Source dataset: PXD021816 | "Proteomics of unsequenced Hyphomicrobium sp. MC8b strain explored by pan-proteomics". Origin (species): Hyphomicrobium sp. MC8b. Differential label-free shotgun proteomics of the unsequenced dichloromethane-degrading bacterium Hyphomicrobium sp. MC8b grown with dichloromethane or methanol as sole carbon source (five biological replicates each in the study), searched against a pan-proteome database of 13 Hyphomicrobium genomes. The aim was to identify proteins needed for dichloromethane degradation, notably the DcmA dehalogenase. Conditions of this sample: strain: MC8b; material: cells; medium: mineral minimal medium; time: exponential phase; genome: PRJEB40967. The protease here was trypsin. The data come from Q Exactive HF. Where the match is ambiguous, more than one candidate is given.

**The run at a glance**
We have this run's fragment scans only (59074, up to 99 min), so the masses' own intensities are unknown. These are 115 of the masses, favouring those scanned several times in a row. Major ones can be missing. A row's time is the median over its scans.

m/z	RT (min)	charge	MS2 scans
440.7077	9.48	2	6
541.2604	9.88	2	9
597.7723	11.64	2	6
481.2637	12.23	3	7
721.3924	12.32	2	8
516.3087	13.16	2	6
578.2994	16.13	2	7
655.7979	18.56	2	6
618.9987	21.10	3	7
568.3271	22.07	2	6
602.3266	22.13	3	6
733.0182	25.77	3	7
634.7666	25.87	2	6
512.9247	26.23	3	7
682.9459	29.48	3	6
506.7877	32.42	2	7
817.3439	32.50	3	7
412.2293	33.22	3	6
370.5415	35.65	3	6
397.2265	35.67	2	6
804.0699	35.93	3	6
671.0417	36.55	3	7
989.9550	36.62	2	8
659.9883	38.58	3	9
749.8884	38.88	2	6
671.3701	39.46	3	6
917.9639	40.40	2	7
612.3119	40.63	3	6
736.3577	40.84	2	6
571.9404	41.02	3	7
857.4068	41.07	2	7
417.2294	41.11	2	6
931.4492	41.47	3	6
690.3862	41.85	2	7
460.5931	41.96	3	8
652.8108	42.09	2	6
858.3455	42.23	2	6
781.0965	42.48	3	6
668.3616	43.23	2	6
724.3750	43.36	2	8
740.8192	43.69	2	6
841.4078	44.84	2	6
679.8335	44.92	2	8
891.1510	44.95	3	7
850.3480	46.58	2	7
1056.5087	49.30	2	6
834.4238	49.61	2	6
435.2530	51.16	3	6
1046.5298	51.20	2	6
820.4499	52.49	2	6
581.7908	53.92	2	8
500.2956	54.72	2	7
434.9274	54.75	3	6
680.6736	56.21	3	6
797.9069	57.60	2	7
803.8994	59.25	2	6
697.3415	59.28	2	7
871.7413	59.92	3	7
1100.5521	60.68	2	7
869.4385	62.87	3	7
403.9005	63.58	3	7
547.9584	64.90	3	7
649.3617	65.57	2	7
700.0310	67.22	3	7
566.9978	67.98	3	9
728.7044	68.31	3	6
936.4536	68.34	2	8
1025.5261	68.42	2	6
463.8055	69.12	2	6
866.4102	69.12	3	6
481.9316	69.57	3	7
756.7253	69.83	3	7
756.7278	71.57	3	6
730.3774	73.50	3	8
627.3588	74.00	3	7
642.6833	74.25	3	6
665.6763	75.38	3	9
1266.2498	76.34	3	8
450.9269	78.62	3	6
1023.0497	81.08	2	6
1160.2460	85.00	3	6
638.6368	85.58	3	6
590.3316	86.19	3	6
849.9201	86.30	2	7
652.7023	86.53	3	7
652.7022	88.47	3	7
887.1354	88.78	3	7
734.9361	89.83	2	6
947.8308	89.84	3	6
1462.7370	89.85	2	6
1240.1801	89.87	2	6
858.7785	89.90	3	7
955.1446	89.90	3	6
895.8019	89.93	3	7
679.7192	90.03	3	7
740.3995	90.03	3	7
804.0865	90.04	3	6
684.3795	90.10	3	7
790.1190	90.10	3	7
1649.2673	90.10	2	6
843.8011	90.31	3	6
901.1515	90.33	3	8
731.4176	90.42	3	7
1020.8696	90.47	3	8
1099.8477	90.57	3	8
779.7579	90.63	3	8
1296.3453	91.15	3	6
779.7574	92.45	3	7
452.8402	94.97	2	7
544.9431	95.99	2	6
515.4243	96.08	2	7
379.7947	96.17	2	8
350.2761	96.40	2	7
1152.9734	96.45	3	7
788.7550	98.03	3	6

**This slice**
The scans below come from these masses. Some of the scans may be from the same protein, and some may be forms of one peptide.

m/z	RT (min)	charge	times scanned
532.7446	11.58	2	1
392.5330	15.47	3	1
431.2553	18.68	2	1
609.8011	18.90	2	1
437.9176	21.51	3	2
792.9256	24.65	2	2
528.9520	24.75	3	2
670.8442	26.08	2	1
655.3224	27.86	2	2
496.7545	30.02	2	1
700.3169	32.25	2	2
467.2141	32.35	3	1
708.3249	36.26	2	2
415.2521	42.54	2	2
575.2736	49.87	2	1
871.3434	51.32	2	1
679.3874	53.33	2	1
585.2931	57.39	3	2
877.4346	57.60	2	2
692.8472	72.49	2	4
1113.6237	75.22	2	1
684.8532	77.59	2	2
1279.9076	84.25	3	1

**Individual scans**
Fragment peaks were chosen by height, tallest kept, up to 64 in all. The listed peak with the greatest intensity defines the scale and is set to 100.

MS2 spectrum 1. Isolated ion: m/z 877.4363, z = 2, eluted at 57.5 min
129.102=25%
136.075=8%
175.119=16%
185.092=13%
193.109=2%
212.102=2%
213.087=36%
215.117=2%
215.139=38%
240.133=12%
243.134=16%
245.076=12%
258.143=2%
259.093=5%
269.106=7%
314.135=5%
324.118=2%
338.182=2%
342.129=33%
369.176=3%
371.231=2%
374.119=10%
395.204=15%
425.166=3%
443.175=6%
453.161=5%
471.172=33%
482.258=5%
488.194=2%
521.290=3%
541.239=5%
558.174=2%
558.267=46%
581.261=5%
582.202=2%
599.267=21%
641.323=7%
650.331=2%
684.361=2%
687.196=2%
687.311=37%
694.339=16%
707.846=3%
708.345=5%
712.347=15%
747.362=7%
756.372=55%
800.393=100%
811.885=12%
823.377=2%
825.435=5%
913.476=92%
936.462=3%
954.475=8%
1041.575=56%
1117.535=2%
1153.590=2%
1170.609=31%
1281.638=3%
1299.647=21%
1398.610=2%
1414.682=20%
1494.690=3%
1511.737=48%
Identified fragments: 175.12 y1+ +R | 338.18 y2+ +Y | 395.20 y3+ +G | 558.27 y4+ +Y | 687.31 y5+ +E | 800.39 y6+ +L | 913.48 y7+ +I | 1041.58 y8+ +K | 521.29 y8++ | 1170.61 y9+ +E | 1299.65 y10+ +E | 650.33 y10++ | 1414.68 y11+ +D | 707.85 y11++ | 1511.74 y12+ +P | 756.37 y12++ | 243.13 b2+ +LE | 954.48 b8+ | 541.24 y4-NH3+ | 1153.59 y9-NH3+ | 1281.64 y10-H2O+ | 641.32 y10-H2O++ | 747.36 y12-H2O++ | 811.89 y13-H2O++ | 823.38 b7-H2O+ | 936.46 b8-H2O+ | 215.14 a2+ | 185.09 internal PD-CO | 213.09 internal PD | 240.13 internal EK-H2O | 245.08 internal DE | 258.14 internal EK | 259.09 internal EE | 324.12 internal EPD-H2O | 342.13 internal EPD | 371.23 internal EKI | 374.12 internal DEE | 471.17 internal EPDE | 599.27 internal PDEEK | 712.35 internal PDEEKI | 136.08 imm Y
Candidate peptides:
1) LEPDEEKILEYGYR	99%

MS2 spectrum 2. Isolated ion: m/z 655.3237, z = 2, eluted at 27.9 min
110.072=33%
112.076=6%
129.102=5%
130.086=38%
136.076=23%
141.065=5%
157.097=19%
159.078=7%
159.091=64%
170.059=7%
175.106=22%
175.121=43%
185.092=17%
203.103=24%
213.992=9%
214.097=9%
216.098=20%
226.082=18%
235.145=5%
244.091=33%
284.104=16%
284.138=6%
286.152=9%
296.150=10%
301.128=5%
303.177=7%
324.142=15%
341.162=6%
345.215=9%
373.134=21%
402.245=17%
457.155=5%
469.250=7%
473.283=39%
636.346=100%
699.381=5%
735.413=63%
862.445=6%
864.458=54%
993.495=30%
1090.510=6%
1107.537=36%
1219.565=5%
Identified fragments: 175.12 y1+ +R | 303.18 y2+ +Q | 402.25 y3+ +V | 473.28 y4+ +A | 636.35 y5+ +Y | 735.41 y6+ +V | 864.46 y7+ +E | 993.50 y8+ +E | 1107.54 y9+ +N | 203.10 b2+ +TT | 286.15 y2-NH3+ | 1090.51 y9-NH3+ | 185.09 b2-H2O+ | 175.11 a2+ | 216.10 internal TN | 226.08 internal NE-H2O | 244.09 internal NE | 373.13 internal NEE | 136.08 imm Y
Candidate peptides:
1) TTNEEVYAVQR	99%

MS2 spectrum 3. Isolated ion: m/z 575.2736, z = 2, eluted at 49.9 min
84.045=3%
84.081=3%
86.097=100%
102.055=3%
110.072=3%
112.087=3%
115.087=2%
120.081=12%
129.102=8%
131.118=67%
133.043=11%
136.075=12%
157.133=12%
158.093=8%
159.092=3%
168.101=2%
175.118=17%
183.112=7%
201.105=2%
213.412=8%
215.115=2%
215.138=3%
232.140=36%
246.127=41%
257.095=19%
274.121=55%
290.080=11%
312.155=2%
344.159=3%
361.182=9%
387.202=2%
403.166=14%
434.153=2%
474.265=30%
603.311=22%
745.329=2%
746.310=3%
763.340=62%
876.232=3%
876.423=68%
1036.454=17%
Identified fragments: 175.12 y1+ +R | 232.14 y2+ +G | 361.18 y3+ +E | 474.27 y4+ +I | 603.31 y5+ +E | 763.34 y6+ +C(cam) | 876.42 y7+ +L | 1036.45 y8+ +C(cam) | 274.12 b2+ +LC(cam) | 387.20 b3+ +L | 158.09 y1-NH3+ | 215.12 y2-NH3+ | 344.16 y3-NH3+ | 745.33 y6-H2O+ | 746.31 y6-NH3+ | 246.13 a2+ | 290.08 internal C(cam)E | 403.17 internal LC(cam)E | 434.15 internal C(cam)LC(cam) | 84.05 imm E-H2O | 86.10 imm L/I | 102.06 imm E | 112.09 imm R-NH3 | 133.04 imm C(cam)
Candidate peptides:
1) LC(cam)LC(cam)EIEGR	99%

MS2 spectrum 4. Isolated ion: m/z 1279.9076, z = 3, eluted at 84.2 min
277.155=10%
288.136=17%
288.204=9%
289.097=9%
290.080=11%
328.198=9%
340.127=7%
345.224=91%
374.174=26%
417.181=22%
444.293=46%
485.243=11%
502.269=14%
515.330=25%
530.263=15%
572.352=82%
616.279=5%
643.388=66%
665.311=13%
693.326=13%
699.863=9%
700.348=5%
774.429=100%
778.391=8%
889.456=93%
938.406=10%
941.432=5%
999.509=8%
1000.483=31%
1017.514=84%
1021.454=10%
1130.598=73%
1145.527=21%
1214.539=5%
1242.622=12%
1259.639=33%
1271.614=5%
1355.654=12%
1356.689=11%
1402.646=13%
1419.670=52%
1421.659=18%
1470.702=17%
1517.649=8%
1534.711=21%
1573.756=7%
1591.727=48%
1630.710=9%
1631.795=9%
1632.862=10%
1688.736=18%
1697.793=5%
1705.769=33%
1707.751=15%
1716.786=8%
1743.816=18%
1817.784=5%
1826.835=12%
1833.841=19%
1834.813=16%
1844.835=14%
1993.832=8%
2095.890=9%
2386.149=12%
Identified fragments: 288.20 y2+ +LR | 345.22 y3+ +G | 444.29 y4+ +V | 515.33 y5+ +A | 572.35 y6+ +G | 643.39 y7+ +A | 774.43 y8+ +M | 889.46 y9+ +D | 1017.51 y10+ +Q | 1130.60 y11+ +L | 1259.64 y12+ +E | 1419.67 y13+ +C(cam) | 1534.71 y14+ +D | 1591.73 y15+ +G | 1705.77 y16+ +N | 1833.84 y18+ +GA | 1993.83 y19+ +C(cam) | 288.14 b3+ +GVM | 417.18 b4+ +E | 530.26 b5+ +L | 693.33 b6+ +Y | 1145.53 b10+ | 1355.65 b12+ +PL | 1470.70 b13+ +D | 1630.71 b14+ +C(cam) | 1743.82 b15+ +L | 1844.84 b16+ +T | 328.20 y3-NH3+ | 999.51 y10-H2O+ | 1000.48 y10-NH3+ | 1242.62 y12-NH3+ | 1402.65 y13-NH3+ | 1517.65 y14-NH3+ | 1688.74 y16-NH3+ | 1826.84 b16-H2O+ | 502.27 a5+ | 277.16 internal LY | 289.10 internal C(cam)GA | 290.08 internal C(cam)E | 340.13 internal SDH | 374.17 internal MEL
Candidate peptides:
1) GVMELYISDHPLDC(cam)LTC(cam)GANGDC(cam)ELQDMAGAVGLR	99%

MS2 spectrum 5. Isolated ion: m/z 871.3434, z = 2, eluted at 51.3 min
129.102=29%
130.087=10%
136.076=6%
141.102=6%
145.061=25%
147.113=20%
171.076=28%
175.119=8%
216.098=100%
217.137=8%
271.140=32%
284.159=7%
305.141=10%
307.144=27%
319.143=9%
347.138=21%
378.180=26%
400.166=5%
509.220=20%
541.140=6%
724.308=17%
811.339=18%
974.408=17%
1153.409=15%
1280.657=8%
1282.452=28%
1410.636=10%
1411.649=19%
Identified fragments: -
Candidate peptides: unknown

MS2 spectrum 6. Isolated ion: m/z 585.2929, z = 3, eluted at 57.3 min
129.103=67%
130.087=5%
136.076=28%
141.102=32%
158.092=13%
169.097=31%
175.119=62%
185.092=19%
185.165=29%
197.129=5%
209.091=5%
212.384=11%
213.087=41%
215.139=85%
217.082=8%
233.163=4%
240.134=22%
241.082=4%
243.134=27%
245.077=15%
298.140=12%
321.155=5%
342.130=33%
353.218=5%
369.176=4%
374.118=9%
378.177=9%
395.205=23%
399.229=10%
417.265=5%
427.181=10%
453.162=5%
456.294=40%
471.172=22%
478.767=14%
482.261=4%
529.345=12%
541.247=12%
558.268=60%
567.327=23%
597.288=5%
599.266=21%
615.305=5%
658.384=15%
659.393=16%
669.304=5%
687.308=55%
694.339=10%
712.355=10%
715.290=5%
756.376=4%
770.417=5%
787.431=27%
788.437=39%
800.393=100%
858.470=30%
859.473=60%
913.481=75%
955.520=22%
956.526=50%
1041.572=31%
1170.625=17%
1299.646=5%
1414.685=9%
The same neutral mass as scan 1, in a different charge state and at about the same time. Shared peaks include scan 1's y5+, y6+, y7+, y8+, y9+, y10+, y11+ and y12++.
Identified fragments: 175.12 y1+ +R | 395.21 y3+ +GY | 558.27 y4+ +Y | 687.31 y5+ +E | 800.39 y6+ +L | 913.48 y7+ +I | 1041.57 y8+ +K | 1170.63 y9+ +E | 1299.65 y10+ +E | 1414.69 y11+ +D | 756.38 y12++ +P | 243.13 b2+ +LE | 158.09 y1-NH3+ | 321.16 y2-NH3+ | 378.18 y3-NH3+ | 541.25 y4-NH3+ | 669.30 y5-H2O+ | 215.14 a2+ | 185.09 internal PD-CO | 213.09 internal PD | 217.08 internal DE-CO | 245.08 internal DE | 342.13 internal EPD | 374.12 internal DEE | 471.17 internal EPDE | 599.27 internal PDEEK | 712.36 internal PDEEKI | 136.08 imm Y
Candidate peptides:
1) LEPDEEKILEYGYR	99%

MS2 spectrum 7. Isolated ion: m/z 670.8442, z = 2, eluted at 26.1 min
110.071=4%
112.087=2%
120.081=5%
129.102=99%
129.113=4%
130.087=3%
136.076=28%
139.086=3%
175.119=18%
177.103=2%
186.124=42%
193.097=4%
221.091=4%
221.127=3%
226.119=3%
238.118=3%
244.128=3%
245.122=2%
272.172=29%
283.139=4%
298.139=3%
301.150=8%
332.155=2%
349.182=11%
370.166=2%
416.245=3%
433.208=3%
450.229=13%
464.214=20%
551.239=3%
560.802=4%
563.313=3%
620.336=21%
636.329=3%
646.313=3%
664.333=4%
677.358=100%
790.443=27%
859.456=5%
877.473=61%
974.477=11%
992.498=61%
Identified fragments: 175.12 y1+ +R | 450.23 y4+ +TSS | 563.31 y5+ +I | 620.34 y6+ +G | 677.36 y7+ +G | 790.44 y8+ +I | 877.47 y9+ +S | 560.80 y11++ +KD | 221.09 b2+ +YG | 349.18 b3+ +K | 464.21 b4+ +D | 551.24 b5+ +S | 664.33 b6+ +I | 992.50 b10+ | 245.12 y2-NH3+ | 433.21 y4-NH3+ | 859.46 y9-H2O+ | 332.16 b3-NH3+ | 646.31 b6-H2O+ | 193.10 a2+ | 186.12 internal GK | 244.13 internal KD | 301.15 internal GKD | 112.09 imm R-NH3 | 129.11 imm R | 136.08 imm Y
Candidate peptides:
1) YGKDSIGGITSSR	99%

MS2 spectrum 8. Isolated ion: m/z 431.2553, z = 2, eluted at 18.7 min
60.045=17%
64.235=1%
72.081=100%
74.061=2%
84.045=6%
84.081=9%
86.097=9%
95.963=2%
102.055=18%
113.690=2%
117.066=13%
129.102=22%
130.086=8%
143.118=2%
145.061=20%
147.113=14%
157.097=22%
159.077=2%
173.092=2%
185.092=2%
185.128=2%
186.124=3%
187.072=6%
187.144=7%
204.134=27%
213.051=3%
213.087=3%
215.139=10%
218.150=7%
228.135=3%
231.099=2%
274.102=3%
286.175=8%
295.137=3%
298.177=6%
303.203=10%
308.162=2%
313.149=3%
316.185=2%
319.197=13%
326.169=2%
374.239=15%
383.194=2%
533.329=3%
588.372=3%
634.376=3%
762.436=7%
Identified fragments: 147.11 y1+ +K | 218.15 y2+ +A | 319.20 y3+ +T | 533.33 y5+ +TL | 634.38 y6+ +T | 762.44 y8+ +GA | 157.10 b2+ +VG | 228.14 b3+ +A | 130.09 y1-NH3+ | 129.10 a2+ | 173.09 internal AT | 187.14 internal TL-CO | 215.14 internal TL | 286.18 internal LTA | 298.18 internal TTL-H2O | 316.19 internal TTL | 72.08 imm V | 74.06 imm T | 84.08 imm K-NH3 | 86.10 imm L/I
Candidate peptides:
1) VGATTLTAK	99%

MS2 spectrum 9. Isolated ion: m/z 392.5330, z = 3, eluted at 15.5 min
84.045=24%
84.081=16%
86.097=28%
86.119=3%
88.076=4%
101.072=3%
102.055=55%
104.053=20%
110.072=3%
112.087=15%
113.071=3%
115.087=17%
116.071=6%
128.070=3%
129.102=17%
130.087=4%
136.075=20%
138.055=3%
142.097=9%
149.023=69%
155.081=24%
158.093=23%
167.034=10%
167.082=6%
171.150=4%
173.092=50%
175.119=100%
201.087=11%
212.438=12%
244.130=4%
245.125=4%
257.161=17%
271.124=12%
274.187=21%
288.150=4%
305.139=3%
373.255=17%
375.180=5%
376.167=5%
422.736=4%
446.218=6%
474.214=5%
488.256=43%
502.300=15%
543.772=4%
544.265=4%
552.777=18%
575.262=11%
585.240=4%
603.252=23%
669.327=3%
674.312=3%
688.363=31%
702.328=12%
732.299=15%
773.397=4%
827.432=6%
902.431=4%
Identified fragments: 175.12 y1+ +R | 274.19 y2+ +V | 373.26 y3+ +V | 502.30 y4+ +E | 688.36 y6+ +GE | 422.74 y7++ +R | 488.26 y8++ +M | 552.78 y9++ +E | 201.09 b2+ +AE | 158.09 y1-NH3+ | 257.16 y2-NH3+ | 827.43 y7-NH3+ | 543.77 y9-H2O++ | 544.27 y9-NH3++ | 173.09 a2+ | 288.15 internal MR | 474.21 internal EMRG | 84.05 imm E-H2O | 102.06 imm E | 104.05 imm M | 112.09 imm R-NH3
Candidate peptides:
1) AEMRGEEVVR	99%

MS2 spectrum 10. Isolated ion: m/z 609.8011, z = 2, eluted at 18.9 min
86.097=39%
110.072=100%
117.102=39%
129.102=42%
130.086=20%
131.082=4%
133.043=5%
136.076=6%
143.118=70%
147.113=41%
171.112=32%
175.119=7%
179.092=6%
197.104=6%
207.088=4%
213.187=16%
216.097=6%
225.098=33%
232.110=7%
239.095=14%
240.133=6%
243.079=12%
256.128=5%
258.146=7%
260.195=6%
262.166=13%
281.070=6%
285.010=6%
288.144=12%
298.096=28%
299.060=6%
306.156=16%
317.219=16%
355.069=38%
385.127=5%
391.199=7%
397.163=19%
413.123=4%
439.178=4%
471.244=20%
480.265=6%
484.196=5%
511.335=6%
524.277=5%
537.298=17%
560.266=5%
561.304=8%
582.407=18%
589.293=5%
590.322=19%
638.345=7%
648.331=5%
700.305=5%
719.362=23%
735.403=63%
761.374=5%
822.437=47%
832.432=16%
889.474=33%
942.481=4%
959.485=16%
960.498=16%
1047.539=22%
Identified fragments: 147.11 y1+ +K | 260.20 y2+ +L | 317.22 y3+ +G | 537.30 y5+ +GY | 638.35 y6+ +T | 735.40 y7+ +P | 822.44 y8+ +S | 959.49 y9+ +H | 560.27 y10++ +C(cam) | 397.16 b3+ +VC(cam)H | 484.20 b4+ +S | 129.10 y1-H2O+ | 130.09 y1-NH3+ | 942.48 y9-NH3+ | 471.24 y9-H2O++ | 232.11 a2+ | 143.12 internal GL-CO | 171.11 internal GL | 197.10 internal HS-CO | 207.09 internal HS-H2O | 225.10 internal HS | 256.13 internal PTG | 298.10 internal C(cam)H | 385.13 internal C(cam)HS | 391.20 internal GYGL | 589.29 internal PTGYGL | 86.10 imm L/I | 110.07 imm H | 133.04 imm C(cam) | 136.08 imm Y
Candidate peptides:
1) VC(cam)HSPTGYGLK	99%

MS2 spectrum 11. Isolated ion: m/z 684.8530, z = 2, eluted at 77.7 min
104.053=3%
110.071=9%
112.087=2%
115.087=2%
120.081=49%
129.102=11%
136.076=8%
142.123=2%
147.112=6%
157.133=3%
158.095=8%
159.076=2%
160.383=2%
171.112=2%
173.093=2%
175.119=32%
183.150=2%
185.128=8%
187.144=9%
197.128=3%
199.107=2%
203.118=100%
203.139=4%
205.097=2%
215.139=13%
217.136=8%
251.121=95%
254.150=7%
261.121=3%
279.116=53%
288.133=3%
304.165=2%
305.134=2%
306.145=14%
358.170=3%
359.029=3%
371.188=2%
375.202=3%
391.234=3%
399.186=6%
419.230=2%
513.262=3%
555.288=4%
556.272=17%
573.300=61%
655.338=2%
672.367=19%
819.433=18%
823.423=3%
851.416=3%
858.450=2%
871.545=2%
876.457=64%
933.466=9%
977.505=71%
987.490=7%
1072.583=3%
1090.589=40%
Identified fragments: 175.12 y1+ +R | 304.17 y2+ +E | 375.20 y3+ +A | 573.30 y5+ +PT | 672.37 y6+ +V | 819.43 y7+ +F | 876.46 y8+ +G | 977.51 y9+ +T | 1090.59 y10+ +L | 279.12 b2+ +FM | 158.10 y1-NH3+ | 358.17 y3-NH3+ | 555.29 y5-H2O+ | 556.27 y5-NH3+ | 655.34 y6-NH3+ | 858.45 y8-H2O+ | 1072.58 y10-H2O+ | 251.12 a2+ | 159.08 internal TG | 171.11 internal PT-CO | 173.09 internal TA | 187.14 internal LT-CO | 197.13 internal VP | 199.11 internal PT | 205.10 internal GF | 215.14 internal LT | 288.13 internal TGF-H2O | 306.15 internal TGF | 399.19 internal PTAE | 419.23 internal LTGF | 104.05 imm M | 112.09 imm R-NH3 | 120.08 imm F
Candidate peptides:
1) FMLTGFVPTAER	99%

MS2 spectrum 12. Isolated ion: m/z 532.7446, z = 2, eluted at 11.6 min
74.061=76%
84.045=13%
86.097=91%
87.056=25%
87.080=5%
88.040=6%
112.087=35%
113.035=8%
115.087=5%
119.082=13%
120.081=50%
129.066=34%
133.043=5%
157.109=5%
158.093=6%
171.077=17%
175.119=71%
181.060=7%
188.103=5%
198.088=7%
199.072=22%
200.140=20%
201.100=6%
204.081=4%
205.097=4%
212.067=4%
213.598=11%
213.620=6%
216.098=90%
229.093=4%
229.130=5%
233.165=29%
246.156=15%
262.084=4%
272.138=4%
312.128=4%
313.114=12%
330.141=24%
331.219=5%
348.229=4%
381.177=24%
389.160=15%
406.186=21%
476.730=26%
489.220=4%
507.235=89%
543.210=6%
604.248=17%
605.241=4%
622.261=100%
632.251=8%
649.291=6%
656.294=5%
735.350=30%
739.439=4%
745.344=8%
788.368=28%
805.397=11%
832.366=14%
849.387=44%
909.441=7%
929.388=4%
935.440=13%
Identified fragments: 175.12 y1+ +R | 246.16 y2+ +A | 406.19 y3+ +C(cam) | 507.24 y4+ +T | 622.26 y5+ +D | 735.35 y6+ +I | 849.39 y7+ +N | 216.10 b2+ +TN | 330.14 b3+ +N | 157.11 y1-H2O+ | 158.09 y1-NH3+ | 229.13 y2-NH3+ | 389.16 y3-NH3+ | 489.22 y4-H2O+ | 604.25 y5-H2O+ | 832.37 y7-NH3+ | 198.09 b2-H2O+ | 199.07 b2-NH3+ | 312.13 b3-H2O+ | 313.11 b3-NH3+ | 74.06 a1+ | 188.10 a2+ | 201.10 internal NN-CO | 229.09 internal NN | 262.08 internal TC(cam) | 86.10 imm L/I | 87.06 imm N | 88.04 imm D | 112.09 imm R-NH3 | 133.04 imm C(cam)
Candidate peptides:
1) TNNIDTC(cam)AR	99%

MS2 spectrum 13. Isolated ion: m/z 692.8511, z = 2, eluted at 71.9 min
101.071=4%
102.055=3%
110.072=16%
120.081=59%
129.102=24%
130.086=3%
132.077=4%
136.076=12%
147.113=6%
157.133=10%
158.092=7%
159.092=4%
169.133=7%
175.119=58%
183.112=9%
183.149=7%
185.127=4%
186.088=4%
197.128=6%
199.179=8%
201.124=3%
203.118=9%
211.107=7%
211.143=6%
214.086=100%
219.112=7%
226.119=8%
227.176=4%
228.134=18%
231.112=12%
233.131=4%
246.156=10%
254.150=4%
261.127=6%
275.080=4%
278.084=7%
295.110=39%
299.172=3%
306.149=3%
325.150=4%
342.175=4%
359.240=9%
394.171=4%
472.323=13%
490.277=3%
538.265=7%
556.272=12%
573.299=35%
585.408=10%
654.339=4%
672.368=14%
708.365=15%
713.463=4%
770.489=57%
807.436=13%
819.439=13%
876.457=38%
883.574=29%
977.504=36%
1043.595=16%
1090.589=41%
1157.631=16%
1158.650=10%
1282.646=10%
Relative to scan 11, this peptide measures about 16.00 Da heavier. Recurring here: scan 11's y1+, y5+, y6+, y7+, y8+, y9+ and y10+. Moved by the same mass: scan 11's b2+ to 295.11.
Identified fragments: 175.12 y1+ +R | 573.30 y5+ | 672.37 y6+ +V | 819.44 y7+ +F | 876.46 y8+ +G | 977.50 y9+ +T | 1090.59 y10+ +L | 295.11 b2+ +FM(ox) | 158.09 y1-NH3+ | 556.27 y5-NH3+ | 231.11 b2-CH4SO+ | 102.06 imm E | 120.08 imm F
Candidate peptides:
1) FM(ox)LTGFVPTAER	99%
Apparently also in the isolation window: INNC(cam)LGQILLAR/2 at m/z 692.89, with 228.13 b2+ | 246.16 y2+ | 342.18 b3+ | 359.24 y3+ | 472.32 y4+ | 585.41 y5+ | 713.46 y6+ | 770.49 y7+ | 883.57 y8+

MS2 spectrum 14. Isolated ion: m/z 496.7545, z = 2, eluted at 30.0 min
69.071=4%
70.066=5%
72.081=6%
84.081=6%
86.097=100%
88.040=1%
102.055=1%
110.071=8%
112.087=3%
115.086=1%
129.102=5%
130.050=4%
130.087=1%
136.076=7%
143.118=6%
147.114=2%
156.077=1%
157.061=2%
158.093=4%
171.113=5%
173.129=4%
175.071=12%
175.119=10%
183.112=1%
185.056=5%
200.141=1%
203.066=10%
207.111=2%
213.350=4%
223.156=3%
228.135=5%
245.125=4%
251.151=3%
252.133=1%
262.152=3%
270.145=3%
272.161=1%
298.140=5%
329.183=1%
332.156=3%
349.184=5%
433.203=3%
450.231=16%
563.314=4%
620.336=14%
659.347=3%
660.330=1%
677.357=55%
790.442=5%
Relative to scan 7, this peptide measures about 348.18 Da lighter. The peaks in common include scan 7's y1+, y4+, y5+, y6+, y7+ and y8+. Shifted by that mass: scan 7's b5+ to 203.07 (b2+ here).
Identified fragments: 175.12 y1+ +R | 262.15 y2+ +S | 349.18 y3+ +S | 450.23 y4+ +T | 563.31 y5+ +I | 620.34 y6+ +G | 677.36 y7+ +G | 790.44 y8+ +I | 203.07 b2+ +DS | 158.09 y1-NH3+ | 245.13 y2-NH3+ | 332.16 y3-NH3+ | 433.20 y4-NH3+ | 659.35 y7-H2O+ | 660.33 y7-NH3+ | 185.06 b2-H2O+ | 298.14 b3-H2O+ | 88.04 a1+ | 175.07 a2+ | 143.12 internal IG-CO | 171.11 internal IG | 228.14 internal IGG | 272.16 internal GIT | 329.18 internal GGIT | 86.10 imm L/I | 112.09 imm R-NH3
Candidate peptides:
1) DSIGGITSSR	99%

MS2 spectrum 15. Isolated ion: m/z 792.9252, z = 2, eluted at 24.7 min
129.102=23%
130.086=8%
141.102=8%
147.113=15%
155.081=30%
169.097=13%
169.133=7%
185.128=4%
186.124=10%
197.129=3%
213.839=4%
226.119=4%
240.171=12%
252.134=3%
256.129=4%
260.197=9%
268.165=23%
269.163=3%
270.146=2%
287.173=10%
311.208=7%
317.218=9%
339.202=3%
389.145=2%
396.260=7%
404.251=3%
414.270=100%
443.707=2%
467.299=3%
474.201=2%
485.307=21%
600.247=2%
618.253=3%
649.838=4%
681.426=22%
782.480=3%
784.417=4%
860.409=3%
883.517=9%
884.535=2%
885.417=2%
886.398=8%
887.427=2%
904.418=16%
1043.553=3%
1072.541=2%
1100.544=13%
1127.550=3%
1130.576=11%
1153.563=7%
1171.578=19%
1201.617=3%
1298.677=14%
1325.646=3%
Identified fragments: 147.11 y1+ +K | 260.20 y2+ +I | 317.22 y3+ +G | 414.27 y4+ +P | 485.31 y5+ +A | 681.43 y7+ +PV | 782.48 y8+ +T | 883.52 y9+ +T | 1043.55 y10+ +C(cam) | 1130.58 y11+ +S | 1201.62 y12+ +A | 1298.68 y13+ +P | 649.84 y13++ | 186.12 b2+ +KG | 287.17 b3+ +T | 904.42 b9+ | 1100.54 b11+ +PV | 1171.58 b12+ +A | 1325.65 b14+ +PG | 129.10 y1-H2O+ | 130.09 y1-NH3+ | 396.26 y4-H2O+ | 169.10 b2-NH3+ | 269.16 b3-H2O+ | 270.15 b3-NH3+ | 886.40 b9-H2O+ | 443.71 b9-H2O++ | 1153.56 b12-H2O+ | 1072.54 a11+ | 784.42 parent-NH3++ | 155.08 internal PG | 169.13 internal PV-CO | 197.13 internal PV | 226.12 internal APG | 256.13 internal GTP | 268.17 internal PVA | 339.20 internal APGI | 618.25 internal PASC(cam)TT
Candidate peptides:
1) KGTPASC(cam)TTPVAPGIK	99%

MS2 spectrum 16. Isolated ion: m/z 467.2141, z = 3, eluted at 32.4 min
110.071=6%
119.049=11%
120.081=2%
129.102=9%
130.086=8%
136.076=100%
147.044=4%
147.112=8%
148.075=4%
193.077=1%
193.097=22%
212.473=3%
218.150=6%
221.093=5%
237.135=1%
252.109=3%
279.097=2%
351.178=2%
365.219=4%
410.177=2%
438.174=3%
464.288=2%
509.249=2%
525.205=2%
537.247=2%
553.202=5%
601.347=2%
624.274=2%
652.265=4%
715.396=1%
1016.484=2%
Identified fragments: 147.11 y1+ +K | 218.15 y2+ +A | 365.22 y3+ +F | 464.29 y4+ +V | 601.35 y5+ +H | 715.40 y6+ +N | 1016.48 y9+ +DGE | 221.09 b2+ +YG | 129.10 y1-H2O+ | 130.09 y1-NH3+ | 193.10 a2+ | 237.14 internal HV | 252.11 internal NH | 279.10 internal YD | 351.18 internal NHV | 438.17 internal GENH | 110.07 imm H | 120.08 imm F | 136.08 imm Y
Candidate peptides:
1) YGYDGENHVFAK	99%

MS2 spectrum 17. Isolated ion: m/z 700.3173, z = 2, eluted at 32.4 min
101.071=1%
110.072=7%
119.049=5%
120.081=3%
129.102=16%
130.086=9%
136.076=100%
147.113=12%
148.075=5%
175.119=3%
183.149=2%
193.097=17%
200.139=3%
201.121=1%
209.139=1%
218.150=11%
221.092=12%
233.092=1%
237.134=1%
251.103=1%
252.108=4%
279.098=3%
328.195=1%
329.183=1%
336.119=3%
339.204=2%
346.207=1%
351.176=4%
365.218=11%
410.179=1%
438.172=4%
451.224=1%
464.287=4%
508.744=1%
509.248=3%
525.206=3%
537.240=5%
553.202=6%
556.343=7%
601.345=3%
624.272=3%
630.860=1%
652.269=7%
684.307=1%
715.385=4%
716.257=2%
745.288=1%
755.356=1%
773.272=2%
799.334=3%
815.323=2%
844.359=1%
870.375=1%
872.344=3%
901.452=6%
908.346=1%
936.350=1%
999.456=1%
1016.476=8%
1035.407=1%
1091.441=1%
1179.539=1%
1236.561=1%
Same neutral mass as scan 16, in a different charge state and at about the same time. Shared peaks include scan 16's b2+, y1+, y2+, y3+, y4+, y5+, y6+ and y9+.
Identified fragments: 147.11 y1+ +K | 218.15 y2+ +A | 365.22 y3+ +F | 464.29 y4+ +V | 601.35 y5+ +H | 715.39 y6+ +N | 901.45 y8+ +GE | 451.22 y8++ | 1016.48 y9+ +D | 508.74 y9++ | 1179.54 y10+ +Y | 1236.56 y11+ +G | 221.09 b2+ +YG | 936.35 b8+ | 1035.41 b9+ +V | 129.10 y1-H2O+ | 130.09 y1-NH3+ | 200.14 y2-H2O+ | 201.12 y2-NH3+ | 999.46 y9-NH3+ | 193.10 a2+ | 908.35 a8+ | 209.14 internal HV-CO | 237.13 internal HV | 251.10 internal YD-CO | 252.11 internal NH | 279.10 internal YD | 336.12 internal GYD | 351.18 internal NHV | 438.17 internal GENH | 110.07 imm H | 120.08 imm F | 136.08 imm Y
Candidate peptides:
1) YGYDGENHVFAK	99%

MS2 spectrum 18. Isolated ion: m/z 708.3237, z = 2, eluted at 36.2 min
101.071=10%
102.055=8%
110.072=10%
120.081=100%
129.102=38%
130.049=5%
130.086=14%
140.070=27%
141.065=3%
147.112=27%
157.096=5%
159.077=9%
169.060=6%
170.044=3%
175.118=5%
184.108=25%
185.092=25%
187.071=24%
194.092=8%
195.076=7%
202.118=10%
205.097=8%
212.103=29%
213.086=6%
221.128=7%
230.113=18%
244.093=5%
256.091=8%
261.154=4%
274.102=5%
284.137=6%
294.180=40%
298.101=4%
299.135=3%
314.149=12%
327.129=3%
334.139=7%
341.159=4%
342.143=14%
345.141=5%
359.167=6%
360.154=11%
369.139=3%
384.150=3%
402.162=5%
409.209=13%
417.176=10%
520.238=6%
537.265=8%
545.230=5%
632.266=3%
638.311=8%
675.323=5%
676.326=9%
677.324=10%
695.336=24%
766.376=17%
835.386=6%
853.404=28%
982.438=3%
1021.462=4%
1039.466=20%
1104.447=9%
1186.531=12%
Identified fragments: 147.11 y1+ +K | 294.18 y2+ +F | 409.21 y3+ +D | 537.27 y4+ +Q | 638.31 y5+ +T | 695.34 y6+ +G | 766.38 y7+ +A | 853.40 y8+ +S | 982.44 y9+ +E | 1039.47 y10+ +G | 520.24 y10++ | 1186.53 y11+ +F | 230.11 b2+ +QT | 129.10 y1-H2O+ | 130.09 y1-NH3+ | 677.32 y6-H2O+ | 835.39 y8-H2O+ | 1021.46 y10-H2O+ | 212.10 b2-H2O+ | 213.09 b2-NH3+ | 359.17 b3-H2O+ | 360.15 b3-NH3+ | 417.18 b4-NH3+ | 545.23 b5-H2O+ | 632.27 b6-H2O+ | 1104.45 b11-H2O+ | 101.07 a1+ | 202.12 a2+ | 141.07 internal SA-H2O | 159.08 internal SA | 169.06 internal GE-H2O | 187.07 internal GE | 205.10 internal FG | 244.09 internal QD | 256.09 internal GES-H2O | 274.10 internal GES | 327.13 internal TQD-H2O | 334.14 internal FGE | 345.14 internal TQD | 402.16 internal GTQD | 102.06 imm E | 120.08 imm F
Candidate peptides:
1) QTFGESAGTQDFK	99%

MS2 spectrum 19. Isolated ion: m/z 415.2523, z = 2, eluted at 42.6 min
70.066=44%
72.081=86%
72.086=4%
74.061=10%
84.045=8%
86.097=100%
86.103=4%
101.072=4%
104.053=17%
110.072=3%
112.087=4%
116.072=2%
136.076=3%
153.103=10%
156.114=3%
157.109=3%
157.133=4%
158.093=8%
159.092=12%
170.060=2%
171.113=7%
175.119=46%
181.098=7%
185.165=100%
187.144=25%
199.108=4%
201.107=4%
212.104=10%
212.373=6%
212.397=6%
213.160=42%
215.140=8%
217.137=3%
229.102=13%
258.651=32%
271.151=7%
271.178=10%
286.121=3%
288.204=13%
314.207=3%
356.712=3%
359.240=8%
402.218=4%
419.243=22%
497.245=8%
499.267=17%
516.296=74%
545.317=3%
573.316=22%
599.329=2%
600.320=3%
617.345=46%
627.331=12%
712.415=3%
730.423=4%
Identified fragments: 175.12 y1+ +R | 288.20 y2+ +I | 419.24 y3+ +M | 516.30 y4+ +P | 258.65 y4++ | 617.35 y5+ +T | 730.42 y6+ +L | 213.16 b2+ +VL | 314.21 b3+ +T | 157.11 y1-H2O+ | 158.09 y1-NH3+ | 271.18 y2-NH3+ | 402.22 y3-NH3+ | 499.27 y4-NH3+ | 599.33 y5-H2O+ | 600.32 y5-NH3+ | 712.42 y6-H2O+ | 356.71 y6-H2O++ | 185.17 a2+ | 171.11 internal TP-CO | 181.10 internal TP-H2O | 187.14 internal LT-CO | 199.11 internal TP | 201.11 internal PM-CO | 215.14 internal LT | 229.10 internal PM | 70.07 imm P | 72.08 imm V | 74.06 imm T | 86.10 imm L/I | 104.05 imm M | 112.09 imm R-NH3
Candidate peptides:
1) VLTPMIR	99%

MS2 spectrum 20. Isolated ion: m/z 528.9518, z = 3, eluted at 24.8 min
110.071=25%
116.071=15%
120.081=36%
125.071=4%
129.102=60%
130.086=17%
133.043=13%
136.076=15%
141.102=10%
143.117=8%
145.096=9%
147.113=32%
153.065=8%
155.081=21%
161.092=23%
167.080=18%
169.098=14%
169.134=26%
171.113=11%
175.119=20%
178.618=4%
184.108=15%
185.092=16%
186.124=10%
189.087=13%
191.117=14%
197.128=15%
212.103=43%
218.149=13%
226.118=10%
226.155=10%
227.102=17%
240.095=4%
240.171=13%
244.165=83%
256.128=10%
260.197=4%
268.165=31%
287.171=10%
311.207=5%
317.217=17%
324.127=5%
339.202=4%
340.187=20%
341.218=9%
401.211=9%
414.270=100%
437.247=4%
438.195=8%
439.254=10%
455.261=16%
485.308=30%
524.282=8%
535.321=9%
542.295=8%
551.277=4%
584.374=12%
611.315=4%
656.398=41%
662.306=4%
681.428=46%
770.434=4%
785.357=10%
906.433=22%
The same neutral mass as scan 15, at another charge and at about the same time. Shared peaks include scan 15's b2+, b3+, y1+, y2+, y3+, y4+, y5+ and y7+.
Identified fragments: 147.11 y1+ +K | 260.20 y2+ +I | 317.22 y3+ +G | 414.27 y4+ +P | 485.31 y5+ +A | 584.37 y6+ +V | 681.43 y7+ +P | 341.22 y7++ | 186.12 b2+ +KG | 287.17 b3+ +T | 455.26 b5+ +PA | 542.30 b6+ +S | 129.10 y1-H2O+ | 130.09 y1-NH3+ | 169.10 b2-NH3+ | 437.25 b5-H2O+ | 524.28 b6-H2O+ | 785.36 b8-H2O+ | 226.12 internal APG | 256.13 internal GTP | 268.17 internal PVA | 339.20 internal APGI | 535.32 internal PVAPGI | 133.04 imm C(cam)
Candidate peptides:
1) KGTPASC(cam)TTPVAPGIK	99%

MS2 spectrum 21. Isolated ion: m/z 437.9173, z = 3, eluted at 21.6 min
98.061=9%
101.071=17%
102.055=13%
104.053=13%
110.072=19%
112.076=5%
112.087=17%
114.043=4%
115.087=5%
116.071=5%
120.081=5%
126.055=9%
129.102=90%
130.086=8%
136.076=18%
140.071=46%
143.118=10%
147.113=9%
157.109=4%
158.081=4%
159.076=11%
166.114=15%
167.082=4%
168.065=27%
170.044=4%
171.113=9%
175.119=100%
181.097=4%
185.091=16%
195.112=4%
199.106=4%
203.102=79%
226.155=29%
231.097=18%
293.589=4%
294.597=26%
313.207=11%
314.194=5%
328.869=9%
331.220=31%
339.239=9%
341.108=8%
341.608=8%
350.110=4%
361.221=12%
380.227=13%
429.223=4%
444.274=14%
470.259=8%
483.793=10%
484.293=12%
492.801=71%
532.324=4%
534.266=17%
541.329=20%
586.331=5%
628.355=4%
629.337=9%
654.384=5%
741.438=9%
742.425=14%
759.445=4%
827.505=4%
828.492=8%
Identified fragments: 175.12 y1+ +R | 331.22 y2+ +R | 166.11 y2++ | 759.45 y6+ | 380.23 y6++ | 444.27 y7++ +K | 492.80 y8++ +P | 328.87 y8+++ | 541.33 y9++ +P | 361.22 y9+++ | 231.10 b2+ +TE | 157.11 y1-H2O+ | 313.21 y2-H2O+ | 314.19 y2-NH3+ | 429.22 y3-NH3+ | 628.36 y5-H2O+ | 629.34 y5-NH3+ | 741.44 y6-H2O+ | 742.43 y6-NH3+ | 483.79 y8-H2O++ | 532.32 y9-H2O++ | 203.10 a2+ | 195.11 internal PP | 226.16 internal PK | 339.24 internal PKL | 654.38 internal PKLSLD | 102.06 imm E | 112.09 imm R-NH3 | 484.29 y8-H2O++ 13C
Candidate peptides:
1) TEPPKLSLDRR	99%

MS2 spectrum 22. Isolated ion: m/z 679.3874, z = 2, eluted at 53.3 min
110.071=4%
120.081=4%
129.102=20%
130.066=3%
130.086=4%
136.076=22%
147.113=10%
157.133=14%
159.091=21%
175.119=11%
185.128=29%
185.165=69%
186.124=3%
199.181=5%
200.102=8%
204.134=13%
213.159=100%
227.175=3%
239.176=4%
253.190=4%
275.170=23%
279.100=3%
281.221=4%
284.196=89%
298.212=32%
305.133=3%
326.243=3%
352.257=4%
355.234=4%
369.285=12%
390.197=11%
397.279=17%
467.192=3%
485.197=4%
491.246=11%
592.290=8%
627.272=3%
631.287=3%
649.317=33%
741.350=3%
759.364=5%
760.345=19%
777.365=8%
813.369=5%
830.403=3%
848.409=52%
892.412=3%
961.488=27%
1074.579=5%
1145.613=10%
Identified fragments: 147.11 y1+ +K | 649.32 y7+ | 777.37 y8+ +Q | 848.41 y9+ +A | 961.49 y10+ +I | 1074.58 y11+ +L | 1145.61 y12+ +A | 213.16 b2+ +VL | 284.20 b3+ +A | 397.28 b4+ +L | 129.10 y1-H2O+ | 130.09 y1-NH3+ | 759.36 y8-H2O+ | 760.35 y8-NH3+ | 830.40 y9-H2O+ | 185.17 a2+ | 369.29 a4+ | 157.13 internal LA-CO | 185.13 internal LA | 199.18 internal LI-CO | 200.10 internal AQ | 227.18 internal LI | 298.21 internal LAL
Candidate peptides:
1) VLALIAQATGDASK	99%

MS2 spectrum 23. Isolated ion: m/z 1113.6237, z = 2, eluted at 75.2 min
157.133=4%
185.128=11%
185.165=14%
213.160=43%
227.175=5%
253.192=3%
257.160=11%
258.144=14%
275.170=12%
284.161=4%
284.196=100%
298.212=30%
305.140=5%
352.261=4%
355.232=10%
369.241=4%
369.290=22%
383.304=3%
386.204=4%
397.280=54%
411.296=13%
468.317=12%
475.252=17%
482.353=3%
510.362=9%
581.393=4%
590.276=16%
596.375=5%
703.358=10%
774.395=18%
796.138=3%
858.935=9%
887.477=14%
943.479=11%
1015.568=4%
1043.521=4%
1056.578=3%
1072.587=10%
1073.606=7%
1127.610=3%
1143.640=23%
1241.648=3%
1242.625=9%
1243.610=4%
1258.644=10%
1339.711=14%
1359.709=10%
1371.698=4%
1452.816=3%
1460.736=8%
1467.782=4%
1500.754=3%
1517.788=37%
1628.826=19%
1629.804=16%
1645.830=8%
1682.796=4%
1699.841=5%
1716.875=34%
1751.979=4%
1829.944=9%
Compared with scan 22, the neutral mass is about 868.47 Da heavier. The peaks in common include that scan's b2+, b3+ and b4+. Moved by the same mass: that scan's y1+ to 1015.57 (y9+ here), y7+ to 1517.79 (y15+ here), y8+ to 1645.83 (y16+ here), y9+ to 1716.88 (y17+ here), y10+ to 1829.94 (y18+ here).
Identified fragments: 275.17 y2+ +QK | 475.25 y4+ +AE | 590.28 y5+ +D | 703.36 y6+ +L | 774.40 y7+ +A | 887.48 y8+ +L | 1015.57 y9+ +K | 1517.79 y15+ | 1645.83 y16+ +Q | 1716.88 y17+ +A | 858.94 y17++ | 1829.94 y18+ +I | 213.16 b2+ +VL | 284.20 b3+ +A | 397.28 b4+ +L | 510.36 b5+ +I | 581.39 b6+ +A | 1452.82 b15+ | 1751.98 b18+ +ALD | 257.16 y2-H2O+ | 258.14 y2-NH3+ | 386.20 y3-H2O+ | 1500.75 y15-NH3+ | 1628.83 y16-NH3+ | 1699.84 y17-NH3+ | 185.17 a2+ | 157.13 internal LA-CO | 185.13 internal LA | 227.18 internal LI | 298.21 internal LAL | 411.30 internal LALI
Candidate peptides:
1) VLALIAQATGDASKLALDAEQK	99%

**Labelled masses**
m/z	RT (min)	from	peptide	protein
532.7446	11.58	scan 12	TNNIDTC(cam)AR	Formate dehydrogenase alpha subunit (A0A1I7MZ81)
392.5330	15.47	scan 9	AEMRGEEVVR	a variant or close relative of Formate dehydrogenase alpha subunit (A0A1I7MZ81)
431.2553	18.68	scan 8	VGATTLTAK	Formate dehydrogenase alpha subunit (A0A1I7MZ81)
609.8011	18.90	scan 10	VC(cam)HSPTGYGLK	Formate dehydrogenase alpha subunit (A0A1I7MZ81)
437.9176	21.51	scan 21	TEPPKLSLDRR	Mucoidy inhibitor MuiA family protein (A0A1I7MZW5)
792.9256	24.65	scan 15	KGTPASC(cam)TTPVAPGIK	a variant or close relative of Formate dehydrogenase alpha subunit (A0A1I7MZ81)
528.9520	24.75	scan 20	KGTPASC(cam)TTPVAPGIK	a variant or close relative of Formate dehydrogenase alpha subunit (A0A1I7MZ81)
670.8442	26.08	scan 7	YGKDSIGGITSSR	Formate dehydrogenase alpha subunit (A0A1I7MZ81)
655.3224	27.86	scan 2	TTNEEVYAVQR	Formate dehydrogenase alpha subunit (A0A1I7MZ81)
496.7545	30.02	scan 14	DSIGGITSSR	Formate dehydrogenase alpha subunit (A0A1I7MZ81)
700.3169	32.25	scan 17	YGYDGENHVFAK	Formate dehydrogenase alpha subunit (A0A1I7MZ81)
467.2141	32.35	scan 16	YGYDGENHVFAK	Formate dehydrogenase alpha subunit (A0A1I7MZ81)
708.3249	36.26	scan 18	QTFGESAGTQDFK	Formate dehydrogenase alpha subunit (A0A1I7MZ81)
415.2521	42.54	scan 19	VLTPMIR	Formate dehydrogenase alpha subunit (A0A1I7MZ81)
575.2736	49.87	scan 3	LC(cam)LC(cam)EIEGR	Formate dehydrogenase alpha subunit (A0A1I7MZ81)
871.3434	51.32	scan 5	unlabelled	-
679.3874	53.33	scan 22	VLALIAQATGDASK	Mucoidy inhibitor MuiA family protein (A0A1I7MZW5)
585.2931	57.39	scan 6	LEPDEEKILEYGYR	Mucoidy inhibitor MuiA family protein (A0A1I7MZW5)
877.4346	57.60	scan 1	LEPDEEKILEYGYR	Mucoidy inhibitor MuiA family protein (A0A1I7MZW5)
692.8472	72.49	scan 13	FM(ox)LTGFVPTAER	Formate dehydrogenase alpha subunit (A0A1I7MZ81)
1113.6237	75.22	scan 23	VLALIAQATGDASKLALDAEQK	Mucoidy inhibitor MuiA family protein (A0A1I7MZW5)
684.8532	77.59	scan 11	FMLTGFVPTAER	Formate dehydrogenase alpha subunit (A0A1I7MZ81)
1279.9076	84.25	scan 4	GVMELYISDHPLDC(cam)LTC(cam)GANGDC(cam)ELQDMAGAVGLR	Formate dehydrogenase alpha subunit (A0A1I7MZ81)

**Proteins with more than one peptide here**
- Scans 1, 6, 21, 22 and 23: 4 peptides of Mucoidy inhibitor MuiA family protein (SAMN04488557_0880, A0A1I7MZW5, Hyphomicrobium facile). These scans cover residues 161-182, 249-259 and 536-549 of its 562 residues.
- Scans 2, 3, 4, 7, 8, 9, 10, 11, 12, 13, 14, 15, 16, 17, 18, 19 and 20: 14 peptides of Formate dehydrogenase alpha subunit (SAMN04488557_0828, A0A1I7MZ81, Hyphomicrobium facile) or of its close relatives.